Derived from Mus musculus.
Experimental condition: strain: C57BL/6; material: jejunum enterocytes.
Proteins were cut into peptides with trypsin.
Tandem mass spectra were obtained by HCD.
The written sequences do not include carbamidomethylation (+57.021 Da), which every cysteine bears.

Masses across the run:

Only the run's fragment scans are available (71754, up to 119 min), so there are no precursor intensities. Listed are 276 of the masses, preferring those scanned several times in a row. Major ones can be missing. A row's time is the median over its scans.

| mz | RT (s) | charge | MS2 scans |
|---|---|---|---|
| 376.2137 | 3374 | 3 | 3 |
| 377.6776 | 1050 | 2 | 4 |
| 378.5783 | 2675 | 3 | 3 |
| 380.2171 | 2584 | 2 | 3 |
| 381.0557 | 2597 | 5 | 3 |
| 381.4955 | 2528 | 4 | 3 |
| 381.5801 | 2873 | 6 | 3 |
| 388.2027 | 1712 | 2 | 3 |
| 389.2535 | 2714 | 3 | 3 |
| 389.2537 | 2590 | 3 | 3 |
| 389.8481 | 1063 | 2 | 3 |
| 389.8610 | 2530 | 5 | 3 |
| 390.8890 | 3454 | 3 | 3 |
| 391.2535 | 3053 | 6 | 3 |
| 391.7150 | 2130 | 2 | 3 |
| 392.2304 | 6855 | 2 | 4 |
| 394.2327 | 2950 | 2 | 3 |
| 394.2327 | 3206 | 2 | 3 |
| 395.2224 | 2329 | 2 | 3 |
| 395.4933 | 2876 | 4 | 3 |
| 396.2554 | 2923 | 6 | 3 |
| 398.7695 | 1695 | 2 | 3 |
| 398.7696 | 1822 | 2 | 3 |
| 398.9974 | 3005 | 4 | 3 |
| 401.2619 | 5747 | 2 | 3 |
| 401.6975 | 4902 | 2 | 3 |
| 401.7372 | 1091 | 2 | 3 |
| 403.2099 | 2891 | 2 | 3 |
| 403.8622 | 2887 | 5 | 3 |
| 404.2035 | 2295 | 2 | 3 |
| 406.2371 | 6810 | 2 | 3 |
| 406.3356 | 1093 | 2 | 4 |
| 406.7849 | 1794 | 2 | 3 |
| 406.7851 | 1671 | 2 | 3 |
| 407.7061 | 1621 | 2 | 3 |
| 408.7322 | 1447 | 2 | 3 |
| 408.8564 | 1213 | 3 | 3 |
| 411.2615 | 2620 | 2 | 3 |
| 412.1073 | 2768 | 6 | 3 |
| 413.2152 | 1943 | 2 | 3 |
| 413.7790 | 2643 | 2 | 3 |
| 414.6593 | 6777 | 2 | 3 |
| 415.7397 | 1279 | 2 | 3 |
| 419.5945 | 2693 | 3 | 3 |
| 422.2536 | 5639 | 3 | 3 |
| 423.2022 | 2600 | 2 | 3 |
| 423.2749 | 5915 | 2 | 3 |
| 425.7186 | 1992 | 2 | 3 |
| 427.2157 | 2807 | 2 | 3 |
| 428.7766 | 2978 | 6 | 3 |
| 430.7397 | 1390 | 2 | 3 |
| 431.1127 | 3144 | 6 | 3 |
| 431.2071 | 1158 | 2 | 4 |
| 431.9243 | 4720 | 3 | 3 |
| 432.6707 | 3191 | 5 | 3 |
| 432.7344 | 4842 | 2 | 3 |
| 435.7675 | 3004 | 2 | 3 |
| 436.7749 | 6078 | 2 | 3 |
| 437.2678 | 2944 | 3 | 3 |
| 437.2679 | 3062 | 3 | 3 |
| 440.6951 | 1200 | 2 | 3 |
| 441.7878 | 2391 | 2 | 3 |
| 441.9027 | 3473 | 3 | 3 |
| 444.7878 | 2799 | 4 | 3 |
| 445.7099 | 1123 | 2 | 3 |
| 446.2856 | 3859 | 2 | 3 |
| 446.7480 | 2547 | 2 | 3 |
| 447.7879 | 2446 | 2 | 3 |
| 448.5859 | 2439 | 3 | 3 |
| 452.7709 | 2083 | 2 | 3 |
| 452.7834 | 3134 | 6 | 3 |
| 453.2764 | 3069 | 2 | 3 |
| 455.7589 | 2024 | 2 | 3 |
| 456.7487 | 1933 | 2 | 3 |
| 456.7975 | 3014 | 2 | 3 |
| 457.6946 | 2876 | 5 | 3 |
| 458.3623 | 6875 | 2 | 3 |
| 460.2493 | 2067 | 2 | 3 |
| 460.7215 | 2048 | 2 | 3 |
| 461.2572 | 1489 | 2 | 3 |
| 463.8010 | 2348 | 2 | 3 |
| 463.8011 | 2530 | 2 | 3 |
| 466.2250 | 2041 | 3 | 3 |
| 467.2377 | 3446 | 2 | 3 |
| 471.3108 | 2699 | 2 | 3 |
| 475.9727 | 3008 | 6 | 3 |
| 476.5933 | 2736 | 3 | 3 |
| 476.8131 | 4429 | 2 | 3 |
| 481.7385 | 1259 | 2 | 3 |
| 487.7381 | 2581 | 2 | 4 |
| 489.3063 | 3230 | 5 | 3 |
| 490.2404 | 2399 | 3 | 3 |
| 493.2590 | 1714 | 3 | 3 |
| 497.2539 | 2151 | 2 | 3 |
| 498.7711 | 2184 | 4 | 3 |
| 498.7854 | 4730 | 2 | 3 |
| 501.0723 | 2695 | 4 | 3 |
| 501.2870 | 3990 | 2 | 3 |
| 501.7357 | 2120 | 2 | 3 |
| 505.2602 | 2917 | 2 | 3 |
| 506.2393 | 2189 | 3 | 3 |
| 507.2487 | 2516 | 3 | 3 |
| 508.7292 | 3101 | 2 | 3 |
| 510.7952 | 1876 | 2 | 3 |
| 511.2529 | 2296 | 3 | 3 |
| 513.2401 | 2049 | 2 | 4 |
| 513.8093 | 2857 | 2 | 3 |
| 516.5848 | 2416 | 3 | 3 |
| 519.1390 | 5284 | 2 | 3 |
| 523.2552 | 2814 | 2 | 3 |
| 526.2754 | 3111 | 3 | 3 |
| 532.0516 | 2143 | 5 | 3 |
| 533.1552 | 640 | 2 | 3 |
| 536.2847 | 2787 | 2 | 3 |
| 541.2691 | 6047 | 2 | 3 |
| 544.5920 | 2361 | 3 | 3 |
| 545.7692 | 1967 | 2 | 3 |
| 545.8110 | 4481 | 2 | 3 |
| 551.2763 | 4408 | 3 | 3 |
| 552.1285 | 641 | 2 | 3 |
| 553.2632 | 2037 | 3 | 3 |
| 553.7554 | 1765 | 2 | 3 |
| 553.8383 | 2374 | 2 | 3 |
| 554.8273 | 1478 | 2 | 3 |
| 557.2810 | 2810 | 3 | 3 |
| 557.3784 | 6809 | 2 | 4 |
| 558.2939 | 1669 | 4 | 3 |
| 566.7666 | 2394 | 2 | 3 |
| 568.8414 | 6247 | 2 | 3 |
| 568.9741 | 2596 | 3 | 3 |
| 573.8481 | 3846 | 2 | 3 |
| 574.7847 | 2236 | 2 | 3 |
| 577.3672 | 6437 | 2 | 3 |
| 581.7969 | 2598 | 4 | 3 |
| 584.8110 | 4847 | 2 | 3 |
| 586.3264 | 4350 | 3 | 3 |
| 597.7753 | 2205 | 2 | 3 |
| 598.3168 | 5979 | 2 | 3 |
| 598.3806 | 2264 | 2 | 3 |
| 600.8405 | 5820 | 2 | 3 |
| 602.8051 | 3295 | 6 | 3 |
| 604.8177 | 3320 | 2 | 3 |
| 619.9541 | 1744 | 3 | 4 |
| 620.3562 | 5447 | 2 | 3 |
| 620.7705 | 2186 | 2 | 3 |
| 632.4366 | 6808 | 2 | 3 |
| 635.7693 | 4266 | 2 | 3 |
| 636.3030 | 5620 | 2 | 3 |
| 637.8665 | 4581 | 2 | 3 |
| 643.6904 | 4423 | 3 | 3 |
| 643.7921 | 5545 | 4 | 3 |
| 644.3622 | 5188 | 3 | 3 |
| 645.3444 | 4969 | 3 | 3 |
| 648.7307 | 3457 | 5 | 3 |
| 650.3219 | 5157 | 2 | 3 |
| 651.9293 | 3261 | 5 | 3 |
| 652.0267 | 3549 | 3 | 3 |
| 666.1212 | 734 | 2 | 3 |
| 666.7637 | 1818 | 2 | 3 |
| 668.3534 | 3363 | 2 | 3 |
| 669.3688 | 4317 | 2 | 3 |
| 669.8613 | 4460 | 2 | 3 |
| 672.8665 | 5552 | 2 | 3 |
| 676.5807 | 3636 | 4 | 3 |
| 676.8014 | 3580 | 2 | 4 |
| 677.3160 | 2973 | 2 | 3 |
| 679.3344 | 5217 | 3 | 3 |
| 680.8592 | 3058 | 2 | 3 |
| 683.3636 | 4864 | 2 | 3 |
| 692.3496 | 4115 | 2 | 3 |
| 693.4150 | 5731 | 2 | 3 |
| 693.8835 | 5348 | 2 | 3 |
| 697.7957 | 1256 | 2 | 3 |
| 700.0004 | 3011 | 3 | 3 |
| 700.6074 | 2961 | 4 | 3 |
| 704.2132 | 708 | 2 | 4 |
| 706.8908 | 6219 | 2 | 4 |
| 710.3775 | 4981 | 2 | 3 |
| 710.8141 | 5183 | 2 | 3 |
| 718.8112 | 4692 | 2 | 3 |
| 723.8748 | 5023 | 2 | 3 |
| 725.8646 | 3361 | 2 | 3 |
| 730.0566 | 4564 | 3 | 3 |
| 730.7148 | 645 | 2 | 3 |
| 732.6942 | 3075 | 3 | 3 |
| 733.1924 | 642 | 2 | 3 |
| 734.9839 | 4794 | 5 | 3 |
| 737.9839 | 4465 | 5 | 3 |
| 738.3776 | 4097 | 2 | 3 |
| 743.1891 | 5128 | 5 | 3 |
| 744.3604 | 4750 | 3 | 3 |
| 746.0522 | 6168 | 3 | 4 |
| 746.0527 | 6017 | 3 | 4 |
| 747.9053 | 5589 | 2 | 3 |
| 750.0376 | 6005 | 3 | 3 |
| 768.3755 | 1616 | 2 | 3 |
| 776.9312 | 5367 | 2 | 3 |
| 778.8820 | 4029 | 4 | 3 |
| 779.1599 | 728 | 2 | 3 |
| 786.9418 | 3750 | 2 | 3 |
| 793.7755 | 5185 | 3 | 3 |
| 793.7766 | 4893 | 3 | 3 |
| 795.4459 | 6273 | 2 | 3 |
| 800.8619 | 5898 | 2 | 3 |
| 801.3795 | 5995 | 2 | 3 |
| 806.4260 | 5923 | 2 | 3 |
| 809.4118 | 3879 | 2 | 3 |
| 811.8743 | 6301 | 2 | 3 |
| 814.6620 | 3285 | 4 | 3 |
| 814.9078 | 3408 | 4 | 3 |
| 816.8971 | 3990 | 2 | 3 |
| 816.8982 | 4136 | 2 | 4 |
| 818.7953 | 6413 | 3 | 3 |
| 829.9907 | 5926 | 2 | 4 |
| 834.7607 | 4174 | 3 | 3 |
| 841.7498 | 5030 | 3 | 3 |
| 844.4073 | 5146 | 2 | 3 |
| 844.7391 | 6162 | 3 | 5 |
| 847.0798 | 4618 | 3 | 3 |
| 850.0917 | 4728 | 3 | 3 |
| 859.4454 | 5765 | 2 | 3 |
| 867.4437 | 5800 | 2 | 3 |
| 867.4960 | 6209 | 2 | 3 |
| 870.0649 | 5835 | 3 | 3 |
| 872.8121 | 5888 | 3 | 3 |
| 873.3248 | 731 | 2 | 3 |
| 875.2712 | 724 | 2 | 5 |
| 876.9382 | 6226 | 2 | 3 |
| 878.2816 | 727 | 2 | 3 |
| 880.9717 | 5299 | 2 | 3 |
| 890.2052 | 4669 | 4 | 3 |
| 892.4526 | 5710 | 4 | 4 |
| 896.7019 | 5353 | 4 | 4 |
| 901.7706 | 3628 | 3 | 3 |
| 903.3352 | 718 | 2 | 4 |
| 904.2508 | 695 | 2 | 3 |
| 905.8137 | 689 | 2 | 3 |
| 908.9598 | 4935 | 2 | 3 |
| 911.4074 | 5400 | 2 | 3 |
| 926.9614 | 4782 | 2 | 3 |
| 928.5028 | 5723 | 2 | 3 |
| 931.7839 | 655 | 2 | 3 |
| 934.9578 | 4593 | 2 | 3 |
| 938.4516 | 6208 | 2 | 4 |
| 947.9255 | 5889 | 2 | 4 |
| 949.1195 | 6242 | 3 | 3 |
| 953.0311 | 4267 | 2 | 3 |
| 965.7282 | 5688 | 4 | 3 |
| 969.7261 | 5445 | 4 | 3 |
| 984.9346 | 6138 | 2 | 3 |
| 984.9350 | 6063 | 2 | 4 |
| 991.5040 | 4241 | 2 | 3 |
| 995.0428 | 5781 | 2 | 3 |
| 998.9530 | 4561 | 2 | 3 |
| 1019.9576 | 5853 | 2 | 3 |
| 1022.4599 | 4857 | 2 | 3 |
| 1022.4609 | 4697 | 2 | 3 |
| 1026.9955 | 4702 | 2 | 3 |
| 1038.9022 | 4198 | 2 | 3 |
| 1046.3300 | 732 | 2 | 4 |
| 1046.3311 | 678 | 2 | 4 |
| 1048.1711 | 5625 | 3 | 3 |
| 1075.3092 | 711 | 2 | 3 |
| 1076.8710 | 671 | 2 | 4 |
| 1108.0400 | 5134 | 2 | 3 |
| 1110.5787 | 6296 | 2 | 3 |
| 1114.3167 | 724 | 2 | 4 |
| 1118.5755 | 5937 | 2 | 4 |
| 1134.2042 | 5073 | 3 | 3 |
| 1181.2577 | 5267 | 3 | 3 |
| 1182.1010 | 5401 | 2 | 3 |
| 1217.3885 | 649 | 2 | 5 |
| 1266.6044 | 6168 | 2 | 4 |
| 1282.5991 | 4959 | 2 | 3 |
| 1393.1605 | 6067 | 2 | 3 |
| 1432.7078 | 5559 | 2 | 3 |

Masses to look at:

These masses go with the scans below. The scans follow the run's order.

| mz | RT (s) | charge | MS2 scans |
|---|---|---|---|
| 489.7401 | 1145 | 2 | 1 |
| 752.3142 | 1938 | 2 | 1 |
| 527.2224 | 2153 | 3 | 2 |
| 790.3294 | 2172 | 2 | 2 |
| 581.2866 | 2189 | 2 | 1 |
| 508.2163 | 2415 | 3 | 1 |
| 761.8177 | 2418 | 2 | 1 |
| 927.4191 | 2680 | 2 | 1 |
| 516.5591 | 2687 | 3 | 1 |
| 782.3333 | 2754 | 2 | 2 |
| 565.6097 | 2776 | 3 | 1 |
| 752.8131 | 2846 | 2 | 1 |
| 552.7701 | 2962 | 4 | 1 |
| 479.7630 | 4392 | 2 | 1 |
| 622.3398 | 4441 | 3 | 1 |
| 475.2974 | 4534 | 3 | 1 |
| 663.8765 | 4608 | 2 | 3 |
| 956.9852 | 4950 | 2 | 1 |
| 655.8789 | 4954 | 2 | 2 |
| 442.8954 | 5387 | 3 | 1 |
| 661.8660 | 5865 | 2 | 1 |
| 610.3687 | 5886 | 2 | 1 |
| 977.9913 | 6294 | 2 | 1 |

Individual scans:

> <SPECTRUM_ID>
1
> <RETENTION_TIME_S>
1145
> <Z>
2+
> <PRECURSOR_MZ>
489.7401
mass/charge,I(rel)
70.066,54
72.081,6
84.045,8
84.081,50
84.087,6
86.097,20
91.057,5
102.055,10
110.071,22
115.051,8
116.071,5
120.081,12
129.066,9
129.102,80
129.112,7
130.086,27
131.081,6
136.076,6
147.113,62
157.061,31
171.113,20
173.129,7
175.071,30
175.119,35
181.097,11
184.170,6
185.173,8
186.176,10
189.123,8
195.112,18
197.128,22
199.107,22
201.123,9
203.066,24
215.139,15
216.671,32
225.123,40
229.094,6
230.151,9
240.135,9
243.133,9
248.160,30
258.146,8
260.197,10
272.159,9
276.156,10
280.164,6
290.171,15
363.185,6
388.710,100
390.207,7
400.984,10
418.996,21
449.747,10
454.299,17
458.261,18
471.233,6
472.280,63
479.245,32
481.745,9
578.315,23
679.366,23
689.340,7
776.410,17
Ions assigned: 388.710 = y8²⁺; 129.102 = y1-H2O; 147.113 = y1; 70.066 = Imm-P; 84.081 = Imm-K-NH3; 479.245 = y5; 175.071 = a2; 248.160 = y2; 130.086 = y1-NH3; 203.066 = b2; 578.315 = y6; 679.366 = y7; 776.410 = y8; 230.151 = y2-H2O; 240.135 = TVG-H2O internal; 258.146 = TVG internal; 72.081 = Imm-V
Candidate sequences: {"SDPTVGSSTK": "high"}

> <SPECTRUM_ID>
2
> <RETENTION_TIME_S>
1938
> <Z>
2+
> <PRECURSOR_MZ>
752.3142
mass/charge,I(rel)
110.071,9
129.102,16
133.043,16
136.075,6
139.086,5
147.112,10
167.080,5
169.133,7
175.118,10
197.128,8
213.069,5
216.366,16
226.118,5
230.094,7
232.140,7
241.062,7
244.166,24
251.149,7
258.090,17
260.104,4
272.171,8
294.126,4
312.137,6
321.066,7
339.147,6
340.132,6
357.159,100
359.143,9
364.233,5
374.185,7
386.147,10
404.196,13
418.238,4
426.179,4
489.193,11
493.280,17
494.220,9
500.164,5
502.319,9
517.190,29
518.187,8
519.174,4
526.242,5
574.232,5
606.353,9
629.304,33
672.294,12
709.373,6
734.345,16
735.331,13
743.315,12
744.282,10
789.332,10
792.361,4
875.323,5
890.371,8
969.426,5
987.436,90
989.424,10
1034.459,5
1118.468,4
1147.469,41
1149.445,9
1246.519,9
Ions assigned: 357.159 = b3; 987.436 = y8; 1147.469 = y9; 629.304 = y5; 517.190 = b4; 244.166 = y2; 258.090 = b2; 133.043 = a1; 129.102 = y1-H2O; 404.196 = y3; 743.315 = p-H2O²⁺; 672.294 = y11²⁺; 489.193 = a4; 744.282 = PTCPQC internal; 147.112 = y1; 789.332 = y6; 386.147 = CPQ internal; 1246.519 = y10; 494.220 = y8²⁺; 890.371 = y7; 197.128 = PV internal; 169.133 = PV-CO internal; 230.094 = a2; 339.147 = b3-H2O; 574.232 = y9²⁺; 969.426 = y8-H2O; 226.118 = PQ internal; 875.323 = b7; 260.104 = VC internal
Candidate sequences: {"CPVCPTCPQCPK": "high"}

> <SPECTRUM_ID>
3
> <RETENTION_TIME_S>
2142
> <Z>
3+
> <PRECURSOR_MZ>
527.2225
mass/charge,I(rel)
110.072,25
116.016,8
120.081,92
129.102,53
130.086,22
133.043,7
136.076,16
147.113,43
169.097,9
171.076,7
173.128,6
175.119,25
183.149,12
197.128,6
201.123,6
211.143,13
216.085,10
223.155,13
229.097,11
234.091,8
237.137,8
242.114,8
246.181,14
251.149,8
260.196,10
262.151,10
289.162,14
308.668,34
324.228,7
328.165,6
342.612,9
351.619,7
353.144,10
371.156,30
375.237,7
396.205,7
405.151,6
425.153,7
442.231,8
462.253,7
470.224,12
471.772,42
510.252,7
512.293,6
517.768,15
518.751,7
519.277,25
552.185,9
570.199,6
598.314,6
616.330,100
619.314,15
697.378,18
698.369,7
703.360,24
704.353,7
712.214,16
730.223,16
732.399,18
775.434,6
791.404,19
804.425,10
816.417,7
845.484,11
Ions assigned: 616.330 = y6; 120.081 = Imm-F; 129.102 = y1-H2O; 147.113 = y1; 308.668 = y6²⁺; 371.156 = PGSE internal; 110.072 = Imm-H; 519.277 = y5; 703.360 = y7; 130.086 = y1-NH3; 712.214 = b5-H2O; 730.223 = b5; 246.181 = y2; 470.224 = PGSEV internal; 552.185 = b4-H2O; 242.114 = SPG internal; 133.043 = Imm-C(cam); 462.253 = y4; 570.199 = b4; 405.151 = b3-H2O; 598.314 = y6-H2O
Candidate sequences: {"[Acetyl]-ENHM[Oxidation]CFSPGSEVK": "medium"}

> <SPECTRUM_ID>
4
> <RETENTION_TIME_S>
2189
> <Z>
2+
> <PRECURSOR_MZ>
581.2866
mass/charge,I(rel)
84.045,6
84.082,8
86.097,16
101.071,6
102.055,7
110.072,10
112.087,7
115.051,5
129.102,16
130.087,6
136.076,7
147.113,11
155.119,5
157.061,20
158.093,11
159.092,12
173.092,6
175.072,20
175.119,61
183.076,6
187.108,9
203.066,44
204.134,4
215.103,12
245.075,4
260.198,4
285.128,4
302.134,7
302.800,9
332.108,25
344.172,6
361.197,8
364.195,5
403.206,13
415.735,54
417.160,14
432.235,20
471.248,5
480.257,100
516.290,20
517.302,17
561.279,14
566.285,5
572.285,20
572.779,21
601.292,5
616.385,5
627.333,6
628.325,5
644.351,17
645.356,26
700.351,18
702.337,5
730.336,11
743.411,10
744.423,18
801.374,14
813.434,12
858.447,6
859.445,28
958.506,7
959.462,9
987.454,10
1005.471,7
Ions assigned: 480.257 = y7²⁺; 175.119 = y1; 415.735 = y6²⁺; 203.066 = b2; 332.108 = b3; 572.779 = p-NH3²⁺; 175.072 = a2; 572.285 = p-H2O²⁺; 432.235 = y3; 700.351 = y5-NH3; 86.097 = Imm-L/I; 561.279 = y4; 801.374 = b7; 159.092 = Imm-W; 813.434 = y6-NH3; 730.336 = b6; 158.093 = y1-NH3; 987.454 = b8; 959.462 = a8; 361.197 = y2; 102.055 = Imm-E; 112.087 = Imm-R-NH3; 84.045 = Imm-E-H2O; 344.172 = y2-NH3; 702.337 = a6; 601.292 = b5; 471.248 = y7-H2O²⁺; 245.075 = DE internal
Candidate sequences: {"SDELREAWR": "high"}

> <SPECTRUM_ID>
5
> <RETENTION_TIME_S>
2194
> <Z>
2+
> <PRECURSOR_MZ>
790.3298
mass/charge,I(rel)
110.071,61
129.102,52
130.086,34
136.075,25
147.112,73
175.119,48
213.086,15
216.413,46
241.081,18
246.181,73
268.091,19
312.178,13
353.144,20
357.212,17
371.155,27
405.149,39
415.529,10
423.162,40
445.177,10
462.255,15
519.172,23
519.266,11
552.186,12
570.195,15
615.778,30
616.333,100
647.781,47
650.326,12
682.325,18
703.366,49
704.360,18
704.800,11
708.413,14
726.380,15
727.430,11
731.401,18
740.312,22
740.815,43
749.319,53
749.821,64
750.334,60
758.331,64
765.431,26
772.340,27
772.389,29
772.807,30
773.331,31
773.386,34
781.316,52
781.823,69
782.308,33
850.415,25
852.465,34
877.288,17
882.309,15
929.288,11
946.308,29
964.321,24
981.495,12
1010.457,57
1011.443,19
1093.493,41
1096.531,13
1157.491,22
Ions assigned: 616.333 = y6; 147.112 = y1; 246.181 = y2; 781.823 = p-NH3²⁺; 758.331 = p-CH4SO²⁺; 110.071 = Imm-H; 1010.457 = y9; 781.316 = p-H2O²⁺; 129.102 = y1-H2O; 703.366 = y7; 647.781 = y11²⁺; 1093.493 = y10-CH4SO; 423.162 = b3; 405.149 = b3-H2O; 130.086 = y1-NH3; 615.778 = y11-CH4SO²⁺; 946.308 = b7-H2O; 371.155 = PGSE internal; 964.321 = b7; 1157.491 = y10; 268.091 = b2-H2O; 877.288 = b6; 357.212 = y3-H2O; 462.255 = y4; 570.195 = b4; 552.186 = b4-H2O; 704.800 = y12²⁺
Candidate sequences: {"[Acetyl]-ENHM[Oxidation]CFSPGSEVK": "fairly high"}

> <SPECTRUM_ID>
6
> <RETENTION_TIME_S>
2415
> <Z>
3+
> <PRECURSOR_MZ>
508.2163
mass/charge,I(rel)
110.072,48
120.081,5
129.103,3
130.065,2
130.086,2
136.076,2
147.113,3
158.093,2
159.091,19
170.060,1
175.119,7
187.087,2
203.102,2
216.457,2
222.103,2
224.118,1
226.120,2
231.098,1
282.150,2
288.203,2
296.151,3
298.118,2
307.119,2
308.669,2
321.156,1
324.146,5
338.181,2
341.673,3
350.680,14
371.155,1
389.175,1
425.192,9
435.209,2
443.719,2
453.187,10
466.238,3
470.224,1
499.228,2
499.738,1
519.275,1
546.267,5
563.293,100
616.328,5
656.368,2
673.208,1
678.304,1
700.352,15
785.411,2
Ions assigned: 110.072 = Imm-H; 120.081 = Imm-F; 616.328 = y6; 129.103 = y1-H2O; 147.113 = y1; 130.086 = y1-NH3; 308.669 = y6²⁺; 371.155 = PGSE internal; 519.275 = y5; 470.224 = PGSEV internal; 673.208 = b5
Candidate sequences: {"EN[Deamidated]HMCFSPGSEVK": "low"}

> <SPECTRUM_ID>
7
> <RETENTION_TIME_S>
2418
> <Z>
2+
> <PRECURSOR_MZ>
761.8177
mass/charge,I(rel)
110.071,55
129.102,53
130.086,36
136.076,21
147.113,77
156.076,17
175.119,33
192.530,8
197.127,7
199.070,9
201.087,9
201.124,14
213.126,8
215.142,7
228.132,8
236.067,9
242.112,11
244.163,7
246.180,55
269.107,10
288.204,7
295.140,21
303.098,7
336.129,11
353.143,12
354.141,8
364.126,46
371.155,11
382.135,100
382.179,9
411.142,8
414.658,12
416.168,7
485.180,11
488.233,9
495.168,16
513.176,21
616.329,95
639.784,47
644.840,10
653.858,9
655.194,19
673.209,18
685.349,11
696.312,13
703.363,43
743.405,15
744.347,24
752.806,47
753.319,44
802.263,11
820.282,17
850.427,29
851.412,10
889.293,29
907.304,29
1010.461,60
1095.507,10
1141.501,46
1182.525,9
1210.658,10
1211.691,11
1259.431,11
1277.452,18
Relative to scan 5, this peptide measures about 57.02 Da lighter. Recurring here: that scan's y1, y2, y6, y7 and y9. Shifted by that mass: that scan's b4 to 513.176, b6 to 820.282, b7 to 907.304.
Ions assigned: 382.135 = b3; 616.329 = y6; 147.113 = y1; 1010.461 = y9; 110.071 = Imm-H; 246.180 = y2; 129.102 = y1-H2O; 752.806 = p-H2O²⁺; 639.784 = y11²⁺; 1141.501 = y10; 364.126 = b3-H2O; 703.363 = y7; 130.086 = y1-NH3; 907.304 = b7; 850.427 = y8; 889.293 = b7-H2O; 513.176 = b4; 655.194 = b5-H2O; 1277.452 = b11; 673.209 = b5; 820.282 = b6; 495.168 = b4-H2O; 242.112 = SPG internal; 802.263 = b6-H2O; 1259.431 = b11-H2O; 685.349 = y7-H2O; 485.180 = a4; 371.155 = PGSE internal; 269.107 = HM internal; 354.141 = a3
Candidate sequences: {"EN[Deamidated]HMCFSPGSEVK": "high"}

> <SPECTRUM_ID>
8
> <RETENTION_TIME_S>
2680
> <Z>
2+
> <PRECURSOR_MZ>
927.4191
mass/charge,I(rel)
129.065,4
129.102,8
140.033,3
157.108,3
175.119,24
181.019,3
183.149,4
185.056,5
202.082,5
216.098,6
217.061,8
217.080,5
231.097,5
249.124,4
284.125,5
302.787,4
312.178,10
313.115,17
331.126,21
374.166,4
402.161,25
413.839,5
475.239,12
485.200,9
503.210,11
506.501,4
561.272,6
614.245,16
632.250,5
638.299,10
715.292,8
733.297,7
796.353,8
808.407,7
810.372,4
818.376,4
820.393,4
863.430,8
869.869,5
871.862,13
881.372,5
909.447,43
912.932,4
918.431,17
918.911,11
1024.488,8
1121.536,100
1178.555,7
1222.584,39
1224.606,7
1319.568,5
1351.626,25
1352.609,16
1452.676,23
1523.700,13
Ions assigned: 1121.536 = y9; 909.447 = y7; 1222.584 = y10; 402.161 = b4; 1351.626 = y11; 175.119 = y1; 1452.676 = y12; 331.126 = b3; 313.115 = b3-H2O; 614.245 = b6-H2O; 1523.700 = y13; 475.239 = y3; 918.911 = p-NH3²⁺; 503.210 = b5; 312.178 = y2; 638.299 = y4; 485.200 = b5-H2O; 1024.488 = y8; 715.292 = b7-H2O; 808.407 = y6; 733.297 = b7; 216.098 = SQ internal; 561.272 = y9²⁺; 217.080 = DT internal; 185.056 = b2-H2O; 231.097 = TE internal; 632.250 = b6; 374.166 = a4; 157.108 = y1-H2O
Candidate sequences: {"DSQATETPDTGLYYHR": "high"}

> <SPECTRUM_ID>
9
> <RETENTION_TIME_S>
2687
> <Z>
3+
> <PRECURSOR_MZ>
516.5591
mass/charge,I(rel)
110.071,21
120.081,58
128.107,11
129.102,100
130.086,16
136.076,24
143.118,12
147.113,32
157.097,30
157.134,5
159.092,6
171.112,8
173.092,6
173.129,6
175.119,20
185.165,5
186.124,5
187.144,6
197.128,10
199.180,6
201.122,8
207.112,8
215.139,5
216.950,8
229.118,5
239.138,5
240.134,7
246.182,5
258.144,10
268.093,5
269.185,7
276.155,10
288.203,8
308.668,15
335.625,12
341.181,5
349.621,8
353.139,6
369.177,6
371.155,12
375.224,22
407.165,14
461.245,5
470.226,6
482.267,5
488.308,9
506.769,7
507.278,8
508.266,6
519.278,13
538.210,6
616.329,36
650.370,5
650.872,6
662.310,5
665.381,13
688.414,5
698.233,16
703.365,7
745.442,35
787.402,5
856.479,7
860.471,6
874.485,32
Compared with scan 7, the neutral mass is about 25.03 Da heavier. The peaks in common include scan 7's y1, y2, y6 and y7. Shifted by that mass: scan 7's b3 to 407.165, b4 to 538.210, b5 to 698.233.
Ions assigned: 129.102 = y1-H2O; 120.081 = Imm-F; 616.329 = y6; 147.113 = y1; 375.224 = y3; 110.071 = Imm-H; 698.233 = b5; 130.086 = y1-NH3; 308.668 = y6²⁺; 407.165 = b3; 519.278 = y5; 371.155 = PGSE internal; 349.621 = b5²⁺; 703.365 = y7; 538.210 = b4; 470.226 = PGSEV internal; 246.182 = y2
Candidate sequences: {"[Delta:H(2)C(2)]-ENHMCFSPGSEVK": "fairly high"}

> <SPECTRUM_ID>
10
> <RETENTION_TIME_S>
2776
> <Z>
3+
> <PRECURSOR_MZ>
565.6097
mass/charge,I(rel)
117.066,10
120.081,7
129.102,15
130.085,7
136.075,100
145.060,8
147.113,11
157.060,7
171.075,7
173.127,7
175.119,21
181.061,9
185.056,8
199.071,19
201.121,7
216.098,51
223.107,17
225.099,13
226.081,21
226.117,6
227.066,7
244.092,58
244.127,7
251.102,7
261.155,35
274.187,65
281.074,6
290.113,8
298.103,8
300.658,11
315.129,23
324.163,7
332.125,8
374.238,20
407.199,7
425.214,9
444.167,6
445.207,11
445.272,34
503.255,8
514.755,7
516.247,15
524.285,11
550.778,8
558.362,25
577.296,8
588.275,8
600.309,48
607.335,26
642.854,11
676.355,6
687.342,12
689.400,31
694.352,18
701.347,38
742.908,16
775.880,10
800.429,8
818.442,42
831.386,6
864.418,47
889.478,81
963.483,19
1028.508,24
Ions assigned: 136.075 = Imm-Y; 274.187 = y2; 600.309 = y5; 864.418 = y7; 175.119 = y1; 963.483 = y8; 694.352 = y12²⁺; 300.658 = y5²⁺; 775.880 = y13²⁺; 117.066 = a2; 425.214 = SLSH internal; 503.255 = y4; 290.113 = b3-H2O; 550.778 = y9²⁺; 145.060 = b2; 324.163 = SHV internal; 407.199 = b8-H2O²⁺
Candidate sequences: {"GSYSLSHVYTPNDVR": "high"}

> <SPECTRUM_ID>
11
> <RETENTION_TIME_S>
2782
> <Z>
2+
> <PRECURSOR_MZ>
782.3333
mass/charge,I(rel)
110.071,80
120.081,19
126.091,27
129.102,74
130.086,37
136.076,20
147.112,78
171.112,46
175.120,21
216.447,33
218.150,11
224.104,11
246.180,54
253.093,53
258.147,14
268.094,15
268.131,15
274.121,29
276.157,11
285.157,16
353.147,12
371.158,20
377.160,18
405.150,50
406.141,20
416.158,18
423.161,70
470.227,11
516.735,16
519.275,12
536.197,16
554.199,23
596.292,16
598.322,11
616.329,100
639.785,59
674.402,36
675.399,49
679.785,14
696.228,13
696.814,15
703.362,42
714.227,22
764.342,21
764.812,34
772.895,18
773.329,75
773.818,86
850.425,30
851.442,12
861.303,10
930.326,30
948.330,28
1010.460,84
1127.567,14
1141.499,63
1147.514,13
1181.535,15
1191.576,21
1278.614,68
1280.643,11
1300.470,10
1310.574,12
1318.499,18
Compared with scan 5, the neutral mass is about 15.99 Da lighter. Shared peaks include that scan's b3, y1, y2, y6, y7 and y9. Shifted by that mass, divided by the ion's charge: scan 5's b4 to 554.199, b6 to 861.303, b7 to 948.330, y10 to 1141.499, y11²⁺ to 639.785.
Ions assigned: 616.329 = y6; 773.818 = p-NH3²⁺; 1010.460 = y9; 110.071 = Imm-H; 147.112 = y1; 773.329 = p-H2O²⁺; 129.102 = y1-H2O; 423.161 = b3; 1141.499 = y10; 639.785 = y11²⁺; 246.180 = y2; 405.150 = b3-H2O; 703.362 = y7; 130.086 = y1-NH3; 850.425 = y8; 930.326 = b7-H2O; 948.330 = b7; 554.199 = b4; 714.227 = b5; 406.141 = b3-NH3; 371.158 = PGSE internal; 120.081 = Imm-F; 1318.499 = b11; 536.197 = b4-H2O; 268.094 = b2-H2O; 696.814 = y12²⁺; 696.228 = b5-H2O; 519.275 = y5; 598.322 = y6-H2O; 470.227 = PGSEV internal; 861.303 = b6; 1300.470 = b11-H2O
Candidate sequences: {"[Acetyl]-ENHMCFSPGSEVK": "medium"}

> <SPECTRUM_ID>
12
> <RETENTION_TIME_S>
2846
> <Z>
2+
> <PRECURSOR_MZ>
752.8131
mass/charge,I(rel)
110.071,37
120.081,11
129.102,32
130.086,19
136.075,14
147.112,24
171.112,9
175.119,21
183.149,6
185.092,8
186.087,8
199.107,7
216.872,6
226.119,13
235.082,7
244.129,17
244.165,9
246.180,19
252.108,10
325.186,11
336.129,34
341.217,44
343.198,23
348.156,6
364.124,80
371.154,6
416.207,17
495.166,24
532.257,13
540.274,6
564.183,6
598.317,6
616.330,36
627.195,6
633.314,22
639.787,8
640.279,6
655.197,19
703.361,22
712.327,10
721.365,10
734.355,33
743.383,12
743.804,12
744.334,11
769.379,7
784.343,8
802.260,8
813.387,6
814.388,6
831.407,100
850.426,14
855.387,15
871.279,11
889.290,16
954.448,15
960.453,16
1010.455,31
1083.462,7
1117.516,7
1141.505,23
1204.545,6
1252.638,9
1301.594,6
Against scan 7, the neutral mass is about 18.01 Da lighter. Recurring here: that scan's y1, y2, y6, y7, y8, y9, y10 and y11²⁺. Moved by the same mass: scan 7's b3 to 364.124, b4 to 495.166, b5 to 655.197, b6 to 802.260, b7 to 889.290.
Ions assigned: 364.124 = b3; 110.071 = Imm-H; 616.330 = y6; 336.129 = a3; 129.102 = y1-H2O; 1010.455 = y9; 147.112 = y1; 495.166 = b4; 1141.505 = y10; 703.361 = y7; 246.180 = y2; 655.197 = b5; 130.086 = y1-NH3; 889.290 = b7; 850.426 = y8; 743.804 = p-H2O²⁺; 120.081 = Imm-F; 871.279 = b7-H2O; 185.092 = SP internal; 802.260 = b6; 639.787 = y11²⁺; 235.082 = N[Ammonia-loss]H internal; 598.317 = y6-H2O; 371.154 = PGSE internal
Candidate sequences: {"EN[Ammonia-loss]HMCFSPGSEVK": "medium"}

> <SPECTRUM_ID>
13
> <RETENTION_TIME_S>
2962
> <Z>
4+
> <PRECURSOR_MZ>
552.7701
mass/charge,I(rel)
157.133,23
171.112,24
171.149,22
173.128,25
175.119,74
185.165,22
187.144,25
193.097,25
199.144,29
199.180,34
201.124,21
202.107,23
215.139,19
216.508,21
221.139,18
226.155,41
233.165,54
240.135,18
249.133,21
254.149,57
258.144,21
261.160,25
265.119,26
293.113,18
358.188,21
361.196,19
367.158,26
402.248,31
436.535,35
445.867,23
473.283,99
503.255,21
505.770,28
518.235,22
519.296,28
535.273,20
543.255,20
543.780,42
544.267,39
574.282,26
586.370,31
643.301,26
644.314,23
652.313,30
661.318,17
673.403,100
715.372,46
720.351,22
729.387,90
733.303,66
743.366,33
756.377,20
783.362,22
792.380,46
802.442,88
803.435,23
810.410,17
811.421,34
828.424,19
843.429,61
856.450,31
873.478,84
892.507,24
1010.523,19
Ions assigned: 673.403 = y6; 473.283 = y4; 802.442 = y7; 873.478 = y8; 175.119 = y1; 254.149 = b2; 792.380 = y14²⁺; 226.155 = a2; 856.450 = y8-NH3; 586.370 = y5; 402.248 = y3; 652.313 = y17³⁺; 505.770 = y9²⁺; 265.119 = EY-CO internal; 643.301 = y11-NH3²⁺; 574.282 = y15³⁺; 173.128 = SI-CO internal; 445.867 = b11³⁺; 518.235 = b9²⁺; 783.362 = y14-H2O²⁺; 720.351 = y12²⁺; 201.124 = SI internal; 1010.523 = y9; 293.113 = EY internal
Candidate sequences: {"[Delta:H(2)C(2)]-LNFSHGSHEYHAESIANIR": "medium"}

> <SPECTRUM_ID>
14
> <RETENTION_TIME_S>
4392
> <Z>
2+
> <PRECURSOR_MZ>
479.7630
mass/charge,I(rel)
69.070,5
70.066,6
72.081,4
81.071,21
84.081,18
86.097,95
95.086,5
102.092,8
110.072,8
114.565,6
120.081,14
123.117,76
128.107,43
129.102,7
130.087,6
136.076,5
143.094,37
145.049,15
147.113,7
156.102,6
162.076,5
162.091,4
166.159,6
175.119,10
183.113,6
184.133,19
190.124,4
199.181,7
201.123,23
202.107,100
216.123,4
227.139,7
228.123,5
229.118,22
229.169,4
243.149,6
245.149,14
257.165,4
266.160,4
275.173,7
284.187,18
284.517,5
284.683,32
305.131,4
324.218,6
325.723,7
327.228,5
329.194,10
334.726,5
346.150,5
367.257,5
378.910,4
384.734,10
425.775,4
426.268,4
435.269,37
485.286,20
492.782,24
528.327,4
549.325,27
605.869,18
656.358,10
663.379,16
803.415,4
Ions assigned: none made
Candidate sequences: unknown

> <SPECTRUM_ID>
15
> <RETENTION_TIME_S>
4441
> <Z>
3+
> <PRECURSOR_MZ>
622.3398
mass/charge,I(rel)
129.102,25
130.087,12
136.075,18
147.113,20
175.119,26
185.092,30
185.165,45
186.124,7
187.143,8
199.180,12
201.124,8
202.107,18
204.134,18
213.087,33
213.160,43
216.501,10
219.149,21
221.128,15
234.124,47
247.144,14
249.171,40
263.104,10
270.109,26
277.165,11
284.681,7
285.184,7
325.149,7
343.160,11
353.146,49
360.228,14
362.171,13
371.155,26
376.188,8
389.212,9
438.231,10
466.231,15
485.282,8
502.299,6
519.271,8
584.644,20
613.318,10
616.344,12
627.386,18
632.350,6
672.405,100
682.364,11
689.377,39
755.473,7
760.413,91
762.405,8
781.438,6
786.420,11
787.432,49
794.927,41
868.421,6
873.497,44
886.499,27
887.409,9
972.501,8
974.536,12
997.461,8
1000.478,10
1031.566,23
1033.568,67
Ions assigned: 794.927 = y14²⁺; 249.171 = a2; 129.102 = y1-H2O; 147.113 = y1; 204.134 = y2; 130.087 = y1-NH3; 616.344 = y6; 682.364 = b11²⁺; 277.165 = b2; 786.420 = y14-NH3²⁺; 389.212 = y4; 186.124 = y2-H2O; 502.299 = y5
Candidate sequences: {"[Delta:H(2)C(2)]-IHNDVDRFLINLGQGK": "very low"}

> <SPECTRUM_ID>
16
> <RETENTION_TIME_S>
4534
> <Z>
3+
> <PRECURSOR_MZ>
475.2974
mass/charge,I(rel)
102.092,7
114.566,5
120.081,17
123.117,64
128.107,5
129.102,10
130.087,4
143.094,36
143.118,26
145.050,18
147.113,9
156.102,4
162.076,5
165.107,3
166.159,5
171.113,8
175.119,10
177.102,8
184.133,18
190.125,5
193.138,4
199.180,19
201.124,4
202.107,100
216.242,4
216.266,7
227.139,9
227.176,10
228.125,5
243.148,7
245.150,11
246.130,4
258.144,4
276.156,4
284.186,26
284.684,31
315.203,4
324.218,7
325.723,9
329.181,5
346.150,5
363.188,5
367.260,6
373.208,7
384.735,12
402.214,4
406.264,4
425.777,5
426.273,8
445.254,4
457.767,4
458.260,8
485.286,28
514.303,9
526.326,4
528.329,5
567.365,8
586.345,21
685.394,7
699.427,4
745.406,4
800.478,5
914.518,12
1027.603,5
Ions assigned: 143.118 = a2; 586.345 = y4; 914.518 = y7; 245.150 = y3²⁺; 175.119 = y1; 514.303 = y8²⁺; 171.113 = b2; 800.478 = y6; 1027.603 = y8; 699.427 = y5; 457.767 = y7²⁺
Candidate sequences: {"GLLIINTLPWKR": "high"}

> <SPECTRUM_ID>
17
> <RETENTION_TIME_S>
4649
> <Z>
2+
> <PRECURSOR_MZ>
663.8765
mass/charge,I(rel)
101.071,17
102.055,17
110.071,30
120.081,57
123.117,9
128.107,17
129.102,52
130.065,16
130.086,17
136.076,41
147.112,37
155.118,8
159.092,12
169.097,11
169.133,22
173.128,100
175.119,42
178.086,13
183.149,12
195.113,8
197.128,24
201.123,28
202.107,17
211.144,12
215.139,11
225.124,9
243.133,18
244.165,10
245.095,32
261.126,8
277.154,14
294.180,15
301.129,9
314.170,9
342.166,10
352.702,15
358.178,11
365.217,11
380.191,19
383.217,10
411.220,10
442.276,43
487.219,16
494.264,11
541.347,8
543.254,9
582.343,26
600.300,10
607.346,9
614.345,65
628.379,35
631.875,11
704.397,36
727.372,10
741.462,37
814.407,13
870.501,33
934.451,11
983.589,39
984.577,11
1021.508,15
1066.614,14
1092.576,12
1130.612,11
Ions assigned: 614.345 = y11²⁺; 442.276 = y4; 175.119 = y1; 983.589 = y9; 741.462 = y7; 628.379 = y6; 870.501 = y8; 582.343 = y11-CH4SO²⁺; 197.128 = b2; 169.133 = a2; 102.055 = Imm-E; 487.219 = PM[Oxidation]LE internal; 631.875 = p-CH4SO²⁺; 358.178 = PM[Oxidation]L internal; 1130.612 = y10; 541.347 = y5
Candidate sequences: {"VPM[Oxidation]LELSVPGIR": "high"}
Further peaks fit a co-eluting peptide: TVLEHYALEDDPLEAFK/3 at m/z 664.00, with 147.112 = y1; 201.123 = b2; 294.180 = y2; 365.217 = y3; 494.264 = y4; 607.346 = y5; 704.397 = y6; 814.407 = b7; 934.451 = y8

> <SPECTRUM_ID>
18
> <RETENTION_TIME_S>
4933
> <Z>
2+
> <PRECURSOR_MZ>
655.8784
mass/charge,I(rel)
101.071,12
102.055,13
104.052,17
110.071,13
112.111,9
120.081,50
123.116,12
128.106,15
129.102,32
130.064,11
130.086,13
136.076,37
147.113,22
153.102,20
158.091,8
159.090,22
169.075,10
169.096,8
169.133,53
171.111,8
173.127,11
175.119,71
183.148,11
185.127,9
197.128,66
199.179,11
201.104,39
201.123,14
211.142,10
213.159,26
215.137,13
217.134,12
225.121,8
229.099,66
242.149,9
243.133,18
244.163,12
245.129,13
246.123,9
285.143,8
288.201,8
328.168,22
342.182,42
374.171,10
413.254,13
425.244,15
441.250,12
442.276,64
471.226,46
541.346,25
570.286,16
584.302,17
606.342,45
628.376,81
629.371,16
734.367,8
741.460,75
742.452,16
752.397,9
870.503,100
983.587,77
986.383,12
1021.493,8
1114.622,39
Relative to scan 17, this peptide measures about 16.00 Da lighter. Recurring here: scan 17's b2, y1, y4, y5, y6, y7, y8 and y9. Moved by the same mass, divided by the ion's charge: scan 17's y10 to 1114.622, y11²⁺ to 606.342.
Ions assigned: 870.503 = y8; 628.376 = y6; 983.587 = y9; 741.460 = y7; 175.119 = y1; 197.128 = b2; 229.099 = PM internal; 442.276 = y4; 169.133 = a2; 471.226 = PMLE internal; 606.342 = y11²⁺; 342.182 = PML internal; 1114.622 = y10; 201.104 = PM-CO internal; 541.346 = y5; 328.168 = b3; 243.133 = LE internal; 104.052 = Imm-M; 201.123 = LS internal; 413.254 = a4; 215.137 = LE-CO internal; 245.129 = ML internal; 102.055 = Imm-E; 441.250 = b4; 173.127 = LS-CO internal; 374.171 = MLE internal; 752.397 = b7-H2O; 171.111 = GI internal; 225.121 = LE-H2O internal; 288.201 = y2; 158.091 = y1-NH3
Candidate sequences: {"VPMLELSVPGIR": "high"}

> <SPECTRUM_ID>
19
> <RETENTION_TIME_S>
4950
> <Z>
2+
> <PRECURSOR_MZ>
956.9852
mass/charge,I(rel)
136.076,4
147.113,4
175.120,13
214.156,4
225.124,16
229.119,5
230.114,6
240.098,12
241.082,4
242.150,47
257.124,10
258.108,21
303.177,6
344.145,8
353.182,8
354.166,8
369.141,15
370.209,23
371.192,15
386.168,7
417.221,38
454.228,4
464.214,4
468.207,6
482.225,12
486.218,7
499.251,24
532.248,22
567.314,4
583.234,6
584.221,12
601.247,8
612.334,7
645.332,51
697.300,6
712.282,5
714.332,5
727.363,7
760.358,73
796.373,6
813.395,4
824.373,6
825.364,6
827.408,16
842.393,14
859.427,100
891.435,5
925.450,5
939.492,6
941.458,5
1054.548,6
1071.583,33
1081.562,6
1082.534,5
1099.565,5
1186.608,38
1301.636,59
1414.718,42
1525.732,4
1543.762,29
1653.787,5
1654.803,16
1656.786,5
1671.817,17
Ions assigned: 859.427 = y7; 760.358 = y6; 1301.636 = y11; 645.332 = y5; 242.150 = b2; 1414.718 = y12; 1186.608 = y10; 417.221 = y3; 1071.583 = y9; 1543.762 = y13; 499.251 = b4; 370.209 = b3; 532.248 = y4; 258.108 = QE internal; 1671.817 = y14; 225.124 = b2-NH3; 827.408 = y14-H2O²⁺; 1654.803 = y14-NH3; 371.192 = QEL internal; 842.393 = b7; 175.120 = y1; 482.225 = b4-NH3; 240.098 = QE-H2O internal; 257.124 = QQ internal; 353.182 = b3-NH3; 344.145 = LDD internal; 486.218 = QELD internal; 386.168 = QQE internal; 727.363 = b6; 612.334 = b5; 1054.548 = b9; 824.373 = b7-H2O; 303.177 = y2; 230.114 = QE-CO internal; 825.364 = b7-NH3; 891.435 = y15-H2O²⁺; 229.119 = LD internal; 214.156 = a2
Candidate sequences: {"LQQELDDLVVDLDNQR": "high"}

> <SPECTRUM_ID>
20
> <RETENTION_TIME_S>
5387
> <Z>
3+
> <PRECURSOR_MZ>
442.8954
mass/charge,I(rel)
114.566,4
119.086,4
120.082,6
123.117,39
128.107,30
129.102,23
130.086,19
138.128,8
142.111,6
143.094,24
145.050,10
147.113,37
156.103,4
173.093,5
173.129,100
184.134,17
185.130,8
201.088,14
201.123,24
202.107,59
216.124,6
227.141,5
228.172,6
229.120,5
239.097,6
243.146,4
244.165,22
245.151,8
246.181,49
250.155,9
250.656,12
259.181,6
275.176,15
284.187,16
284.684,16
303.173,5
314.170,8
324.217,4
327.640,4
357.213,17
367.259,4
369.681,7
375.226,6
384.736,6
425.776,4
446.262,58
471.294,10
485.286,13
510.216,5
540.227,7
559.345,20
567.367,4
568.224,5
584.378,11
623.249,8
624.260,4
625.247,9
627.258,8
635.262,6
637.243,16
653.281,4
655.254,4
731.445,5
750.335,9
Ions assigned: 173.129 = a2; 446.262 = y4; 246.181 = y2; 147.113 = y1; 201.123 = b2; 129.102 = y1-H2O; 559.345 = y5; 130.086 = y1-NH3; 357.213 = y3-H2O; 637.243 = b6-H2O; 201.088 = AE internal; 485.286 = y9-H2O²⁺; 750.335 = b7-H2O; 314.170 = IAE internal; 627.258 = a6; 185.130 = IA internal; 540.227 = a5; 228.172 = y2-H2O; 375.226 = y3; 229.120 = LD internal; 173.093 = AE-CO internal; 568.224 = b5; 655.254 = b6
Candidate sequences: {"SLDLDSIIAEVK plus an aluminium ion in place of three protons (+23.958 Da), site not determined": "fairly high"}

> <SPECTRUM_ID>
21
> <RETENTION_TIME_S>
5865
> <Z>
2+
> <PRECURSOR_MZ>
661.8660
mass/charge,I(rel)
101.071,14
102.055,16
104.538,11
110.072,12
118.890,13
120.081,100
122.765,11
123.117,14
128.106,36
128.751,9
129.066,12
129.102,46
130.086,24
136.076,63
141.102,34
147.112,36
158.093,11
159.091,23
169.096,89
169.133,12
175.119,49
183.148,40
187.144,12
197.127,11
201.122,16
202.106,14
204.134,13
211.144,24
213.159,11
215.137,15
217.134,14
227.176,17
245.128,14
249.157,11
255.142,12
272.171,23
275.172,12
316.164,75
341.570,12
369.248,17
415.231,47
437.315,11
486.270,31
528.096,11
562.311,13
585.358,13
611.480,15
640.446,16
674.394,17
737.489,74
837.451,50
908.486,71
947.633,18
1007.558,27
Ions assigned: 120.081 = Imm-F; 169.096 = b2; 316.164 = b3; 908.486 = y8; 136.076 = Imm-Y; 837.451 = y7; 175.119 = y1; 415.231 = b4; 141.102 = a2; 486.270 = b5; 1007.558 = y9; 272.171 = y2; 674.394 = y6; 217.134 = FP-CO internal; 245.128 = FP internal; 255.142 = y2-NH3; 158.093 = y1-NH3
Candidate sequences: {"[Delta:H(2)C(2)]-AAFVAYALAFPR": "fairly high"}

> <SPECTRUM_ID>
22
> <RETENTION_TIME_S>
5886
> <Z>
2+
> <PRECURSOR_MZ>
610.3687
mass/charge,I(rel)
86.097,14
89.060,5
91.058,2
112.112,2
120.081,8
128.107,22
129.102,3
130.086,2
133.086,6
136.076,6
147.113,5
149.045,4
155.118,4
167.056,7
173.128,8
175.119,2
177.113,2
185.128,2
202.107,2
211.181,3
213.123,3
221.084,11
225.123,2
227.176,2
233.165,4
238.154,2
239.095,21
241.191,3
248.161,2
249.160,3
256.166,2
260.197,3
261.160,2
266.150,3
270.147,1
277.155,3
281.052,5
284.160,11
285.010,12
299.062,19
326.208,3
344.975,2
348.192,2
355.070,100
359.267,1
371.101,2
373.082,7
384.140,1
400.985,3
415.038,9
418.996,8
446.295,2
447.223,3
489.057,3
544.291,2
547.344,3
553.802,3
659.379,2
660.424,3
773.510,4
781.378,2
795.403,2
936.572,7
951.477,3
Ions assigned: 128.107 = a1; 86.097 = Imm-L/I; 284.160 = b2; 936.572 = y8; 136.076 = Imm-Y; 147.113 = y1; 773.510 = y7; 660.424 = y6; 129.102 = y1-H2O; 260.197 = y2; 266.150 = b2-H2O; 547.344 = y5; 447.223 = b3; 130.086 = y1-NH3; 256.166 = a2; 446.295 = y4; 359.267 = y3
Candidate sequences: {"[Acetyl]-LQYIITSVLK": "medium"}

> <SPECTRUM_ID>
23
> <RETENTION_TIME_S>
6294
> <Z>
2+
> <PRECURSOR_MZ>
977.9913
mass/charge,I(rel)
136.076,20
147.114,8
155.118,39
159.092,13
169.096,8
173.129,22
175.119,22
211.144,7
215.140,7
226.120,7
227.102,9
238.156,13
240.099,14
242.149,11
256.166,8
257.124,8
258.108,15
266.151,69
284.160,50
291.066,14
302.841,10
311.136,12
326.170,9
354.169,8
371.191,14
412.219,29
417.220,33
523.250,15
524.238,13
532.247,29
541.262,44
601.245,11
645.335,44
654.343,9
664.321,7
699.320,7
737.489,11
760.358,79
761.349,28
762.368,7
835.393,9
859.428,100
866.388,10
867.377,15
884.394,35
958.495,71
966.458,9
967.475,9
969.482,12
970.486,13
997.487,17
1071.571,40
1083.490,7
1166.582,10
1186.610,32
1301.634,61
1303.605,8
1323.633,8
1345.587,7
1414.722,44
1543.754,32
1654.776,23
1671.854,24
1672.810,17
Compared with scan 19, this peptide measures about 42.01 Da heavier. The peaks in common include that scan's y5, y6, y7, y9, y10, y11, y12 and y13. Moved by the same mass: that scan's b2 to 284.160, b3 to 412.219, b4 to 541.262, b5 to 654.343, b7 to 884.394.
Ions assigned: 859.428 = y7; 760.358 = y6; 958.495 = y8; 266.151 = b2-H2O; 1301.634 = y11; 284.160 = b2; 1414.722 = y12; 541.262 = b4; 645.335 = y5; 1071.571 = y9; 884.394 = b7; 417.220 = y3; 1543.754 = y13; 1186.610 = y10; 532.247 = y4; 412.219 = b3; 1654.776 = y14-NH3; 175.119 = y1; 997.487 = b8; 523.250 = b4-H2O; 258.108 = QE internal; 867.377 = b7-NH3; 240.099 = QE-H2O internal; 371.191 = QEL internal; 524.238 = b4-NH3; 969.482 = p-NH3²⁺; 866.388 = b7-H2O; 654.343 = b5; 256.166 = a2; 257.124 = QQ internal
Candidate sequences: {"[Acetyl]-LQQELDDLVVDLDNQR": "low"}

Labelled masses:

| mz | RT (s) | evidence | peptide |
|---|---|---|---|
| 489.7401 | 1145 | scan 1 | SDPTVGSSTK |
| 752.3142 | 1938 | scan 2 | CPVCPTCPQCPK |
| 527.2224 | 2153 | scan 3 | [Acetyl]-ENHM[Oxidation]CFSPGSEVK (uncertain) |
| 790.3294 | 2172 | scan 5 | [Acetyl]-ENHM[Oxidation]CFSPGSEVK |
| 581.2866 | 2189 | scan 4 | SDELREAWR |
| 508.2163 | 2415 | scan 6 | EN[Deamidated]HMCFSPGSEVK (only a guess) |
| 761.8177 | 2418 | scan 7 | EN[Deamidated]HMCFSPGSEVK |
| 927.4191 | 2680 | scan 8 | DSQATETPDTGLYYHR |
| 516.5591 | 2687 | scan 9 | [Delta:H(2)C(2)]-ENHMCFSPGSEVK |
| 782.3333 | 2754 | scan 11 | [Acetyl]-ENHMCFSPGSEVK (uncertain) |
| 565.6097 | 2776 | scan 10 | GSYSLSHVYTPNDVR |
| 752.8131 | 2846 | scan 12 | EN[Ammonia-loss]HMCFSPGSEVK (uncertain) |
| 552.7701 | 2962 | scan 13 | [Delta:H(2)C(2)]-LNFSHGSHEYHAESIANIR (uncertain) |
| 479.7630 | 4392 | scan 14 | unknown |
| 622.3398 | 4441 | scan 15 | [Delta:H(2)C(2)]-IHNDVDRFLINLGQGK (only a guess) |
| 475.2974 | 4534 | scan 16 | GLLIINTLPWKR |
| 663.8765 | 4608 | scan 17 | VPM[Oxidation]LELSVPGIR |
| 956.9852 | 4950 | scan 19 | LQQELDDLVVDLDNQR |
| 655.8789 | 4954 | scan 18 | VPMLELSVPGIR |
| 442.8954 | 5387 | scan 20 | SLDLDSIIAEVK + an aluminium ion in place of three protons (+23.958 Da) (site open) |
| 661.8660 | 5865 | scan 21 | [Delta:H(2)C(2)]-AAFVAYALAFPR |
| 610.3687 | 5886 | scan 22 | [Acetyl]-LQYIITSVLK (uncertain) |
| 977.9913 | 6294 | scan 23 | [Acetyl]-LQQELDDLVVDLDNQR (uncertain) |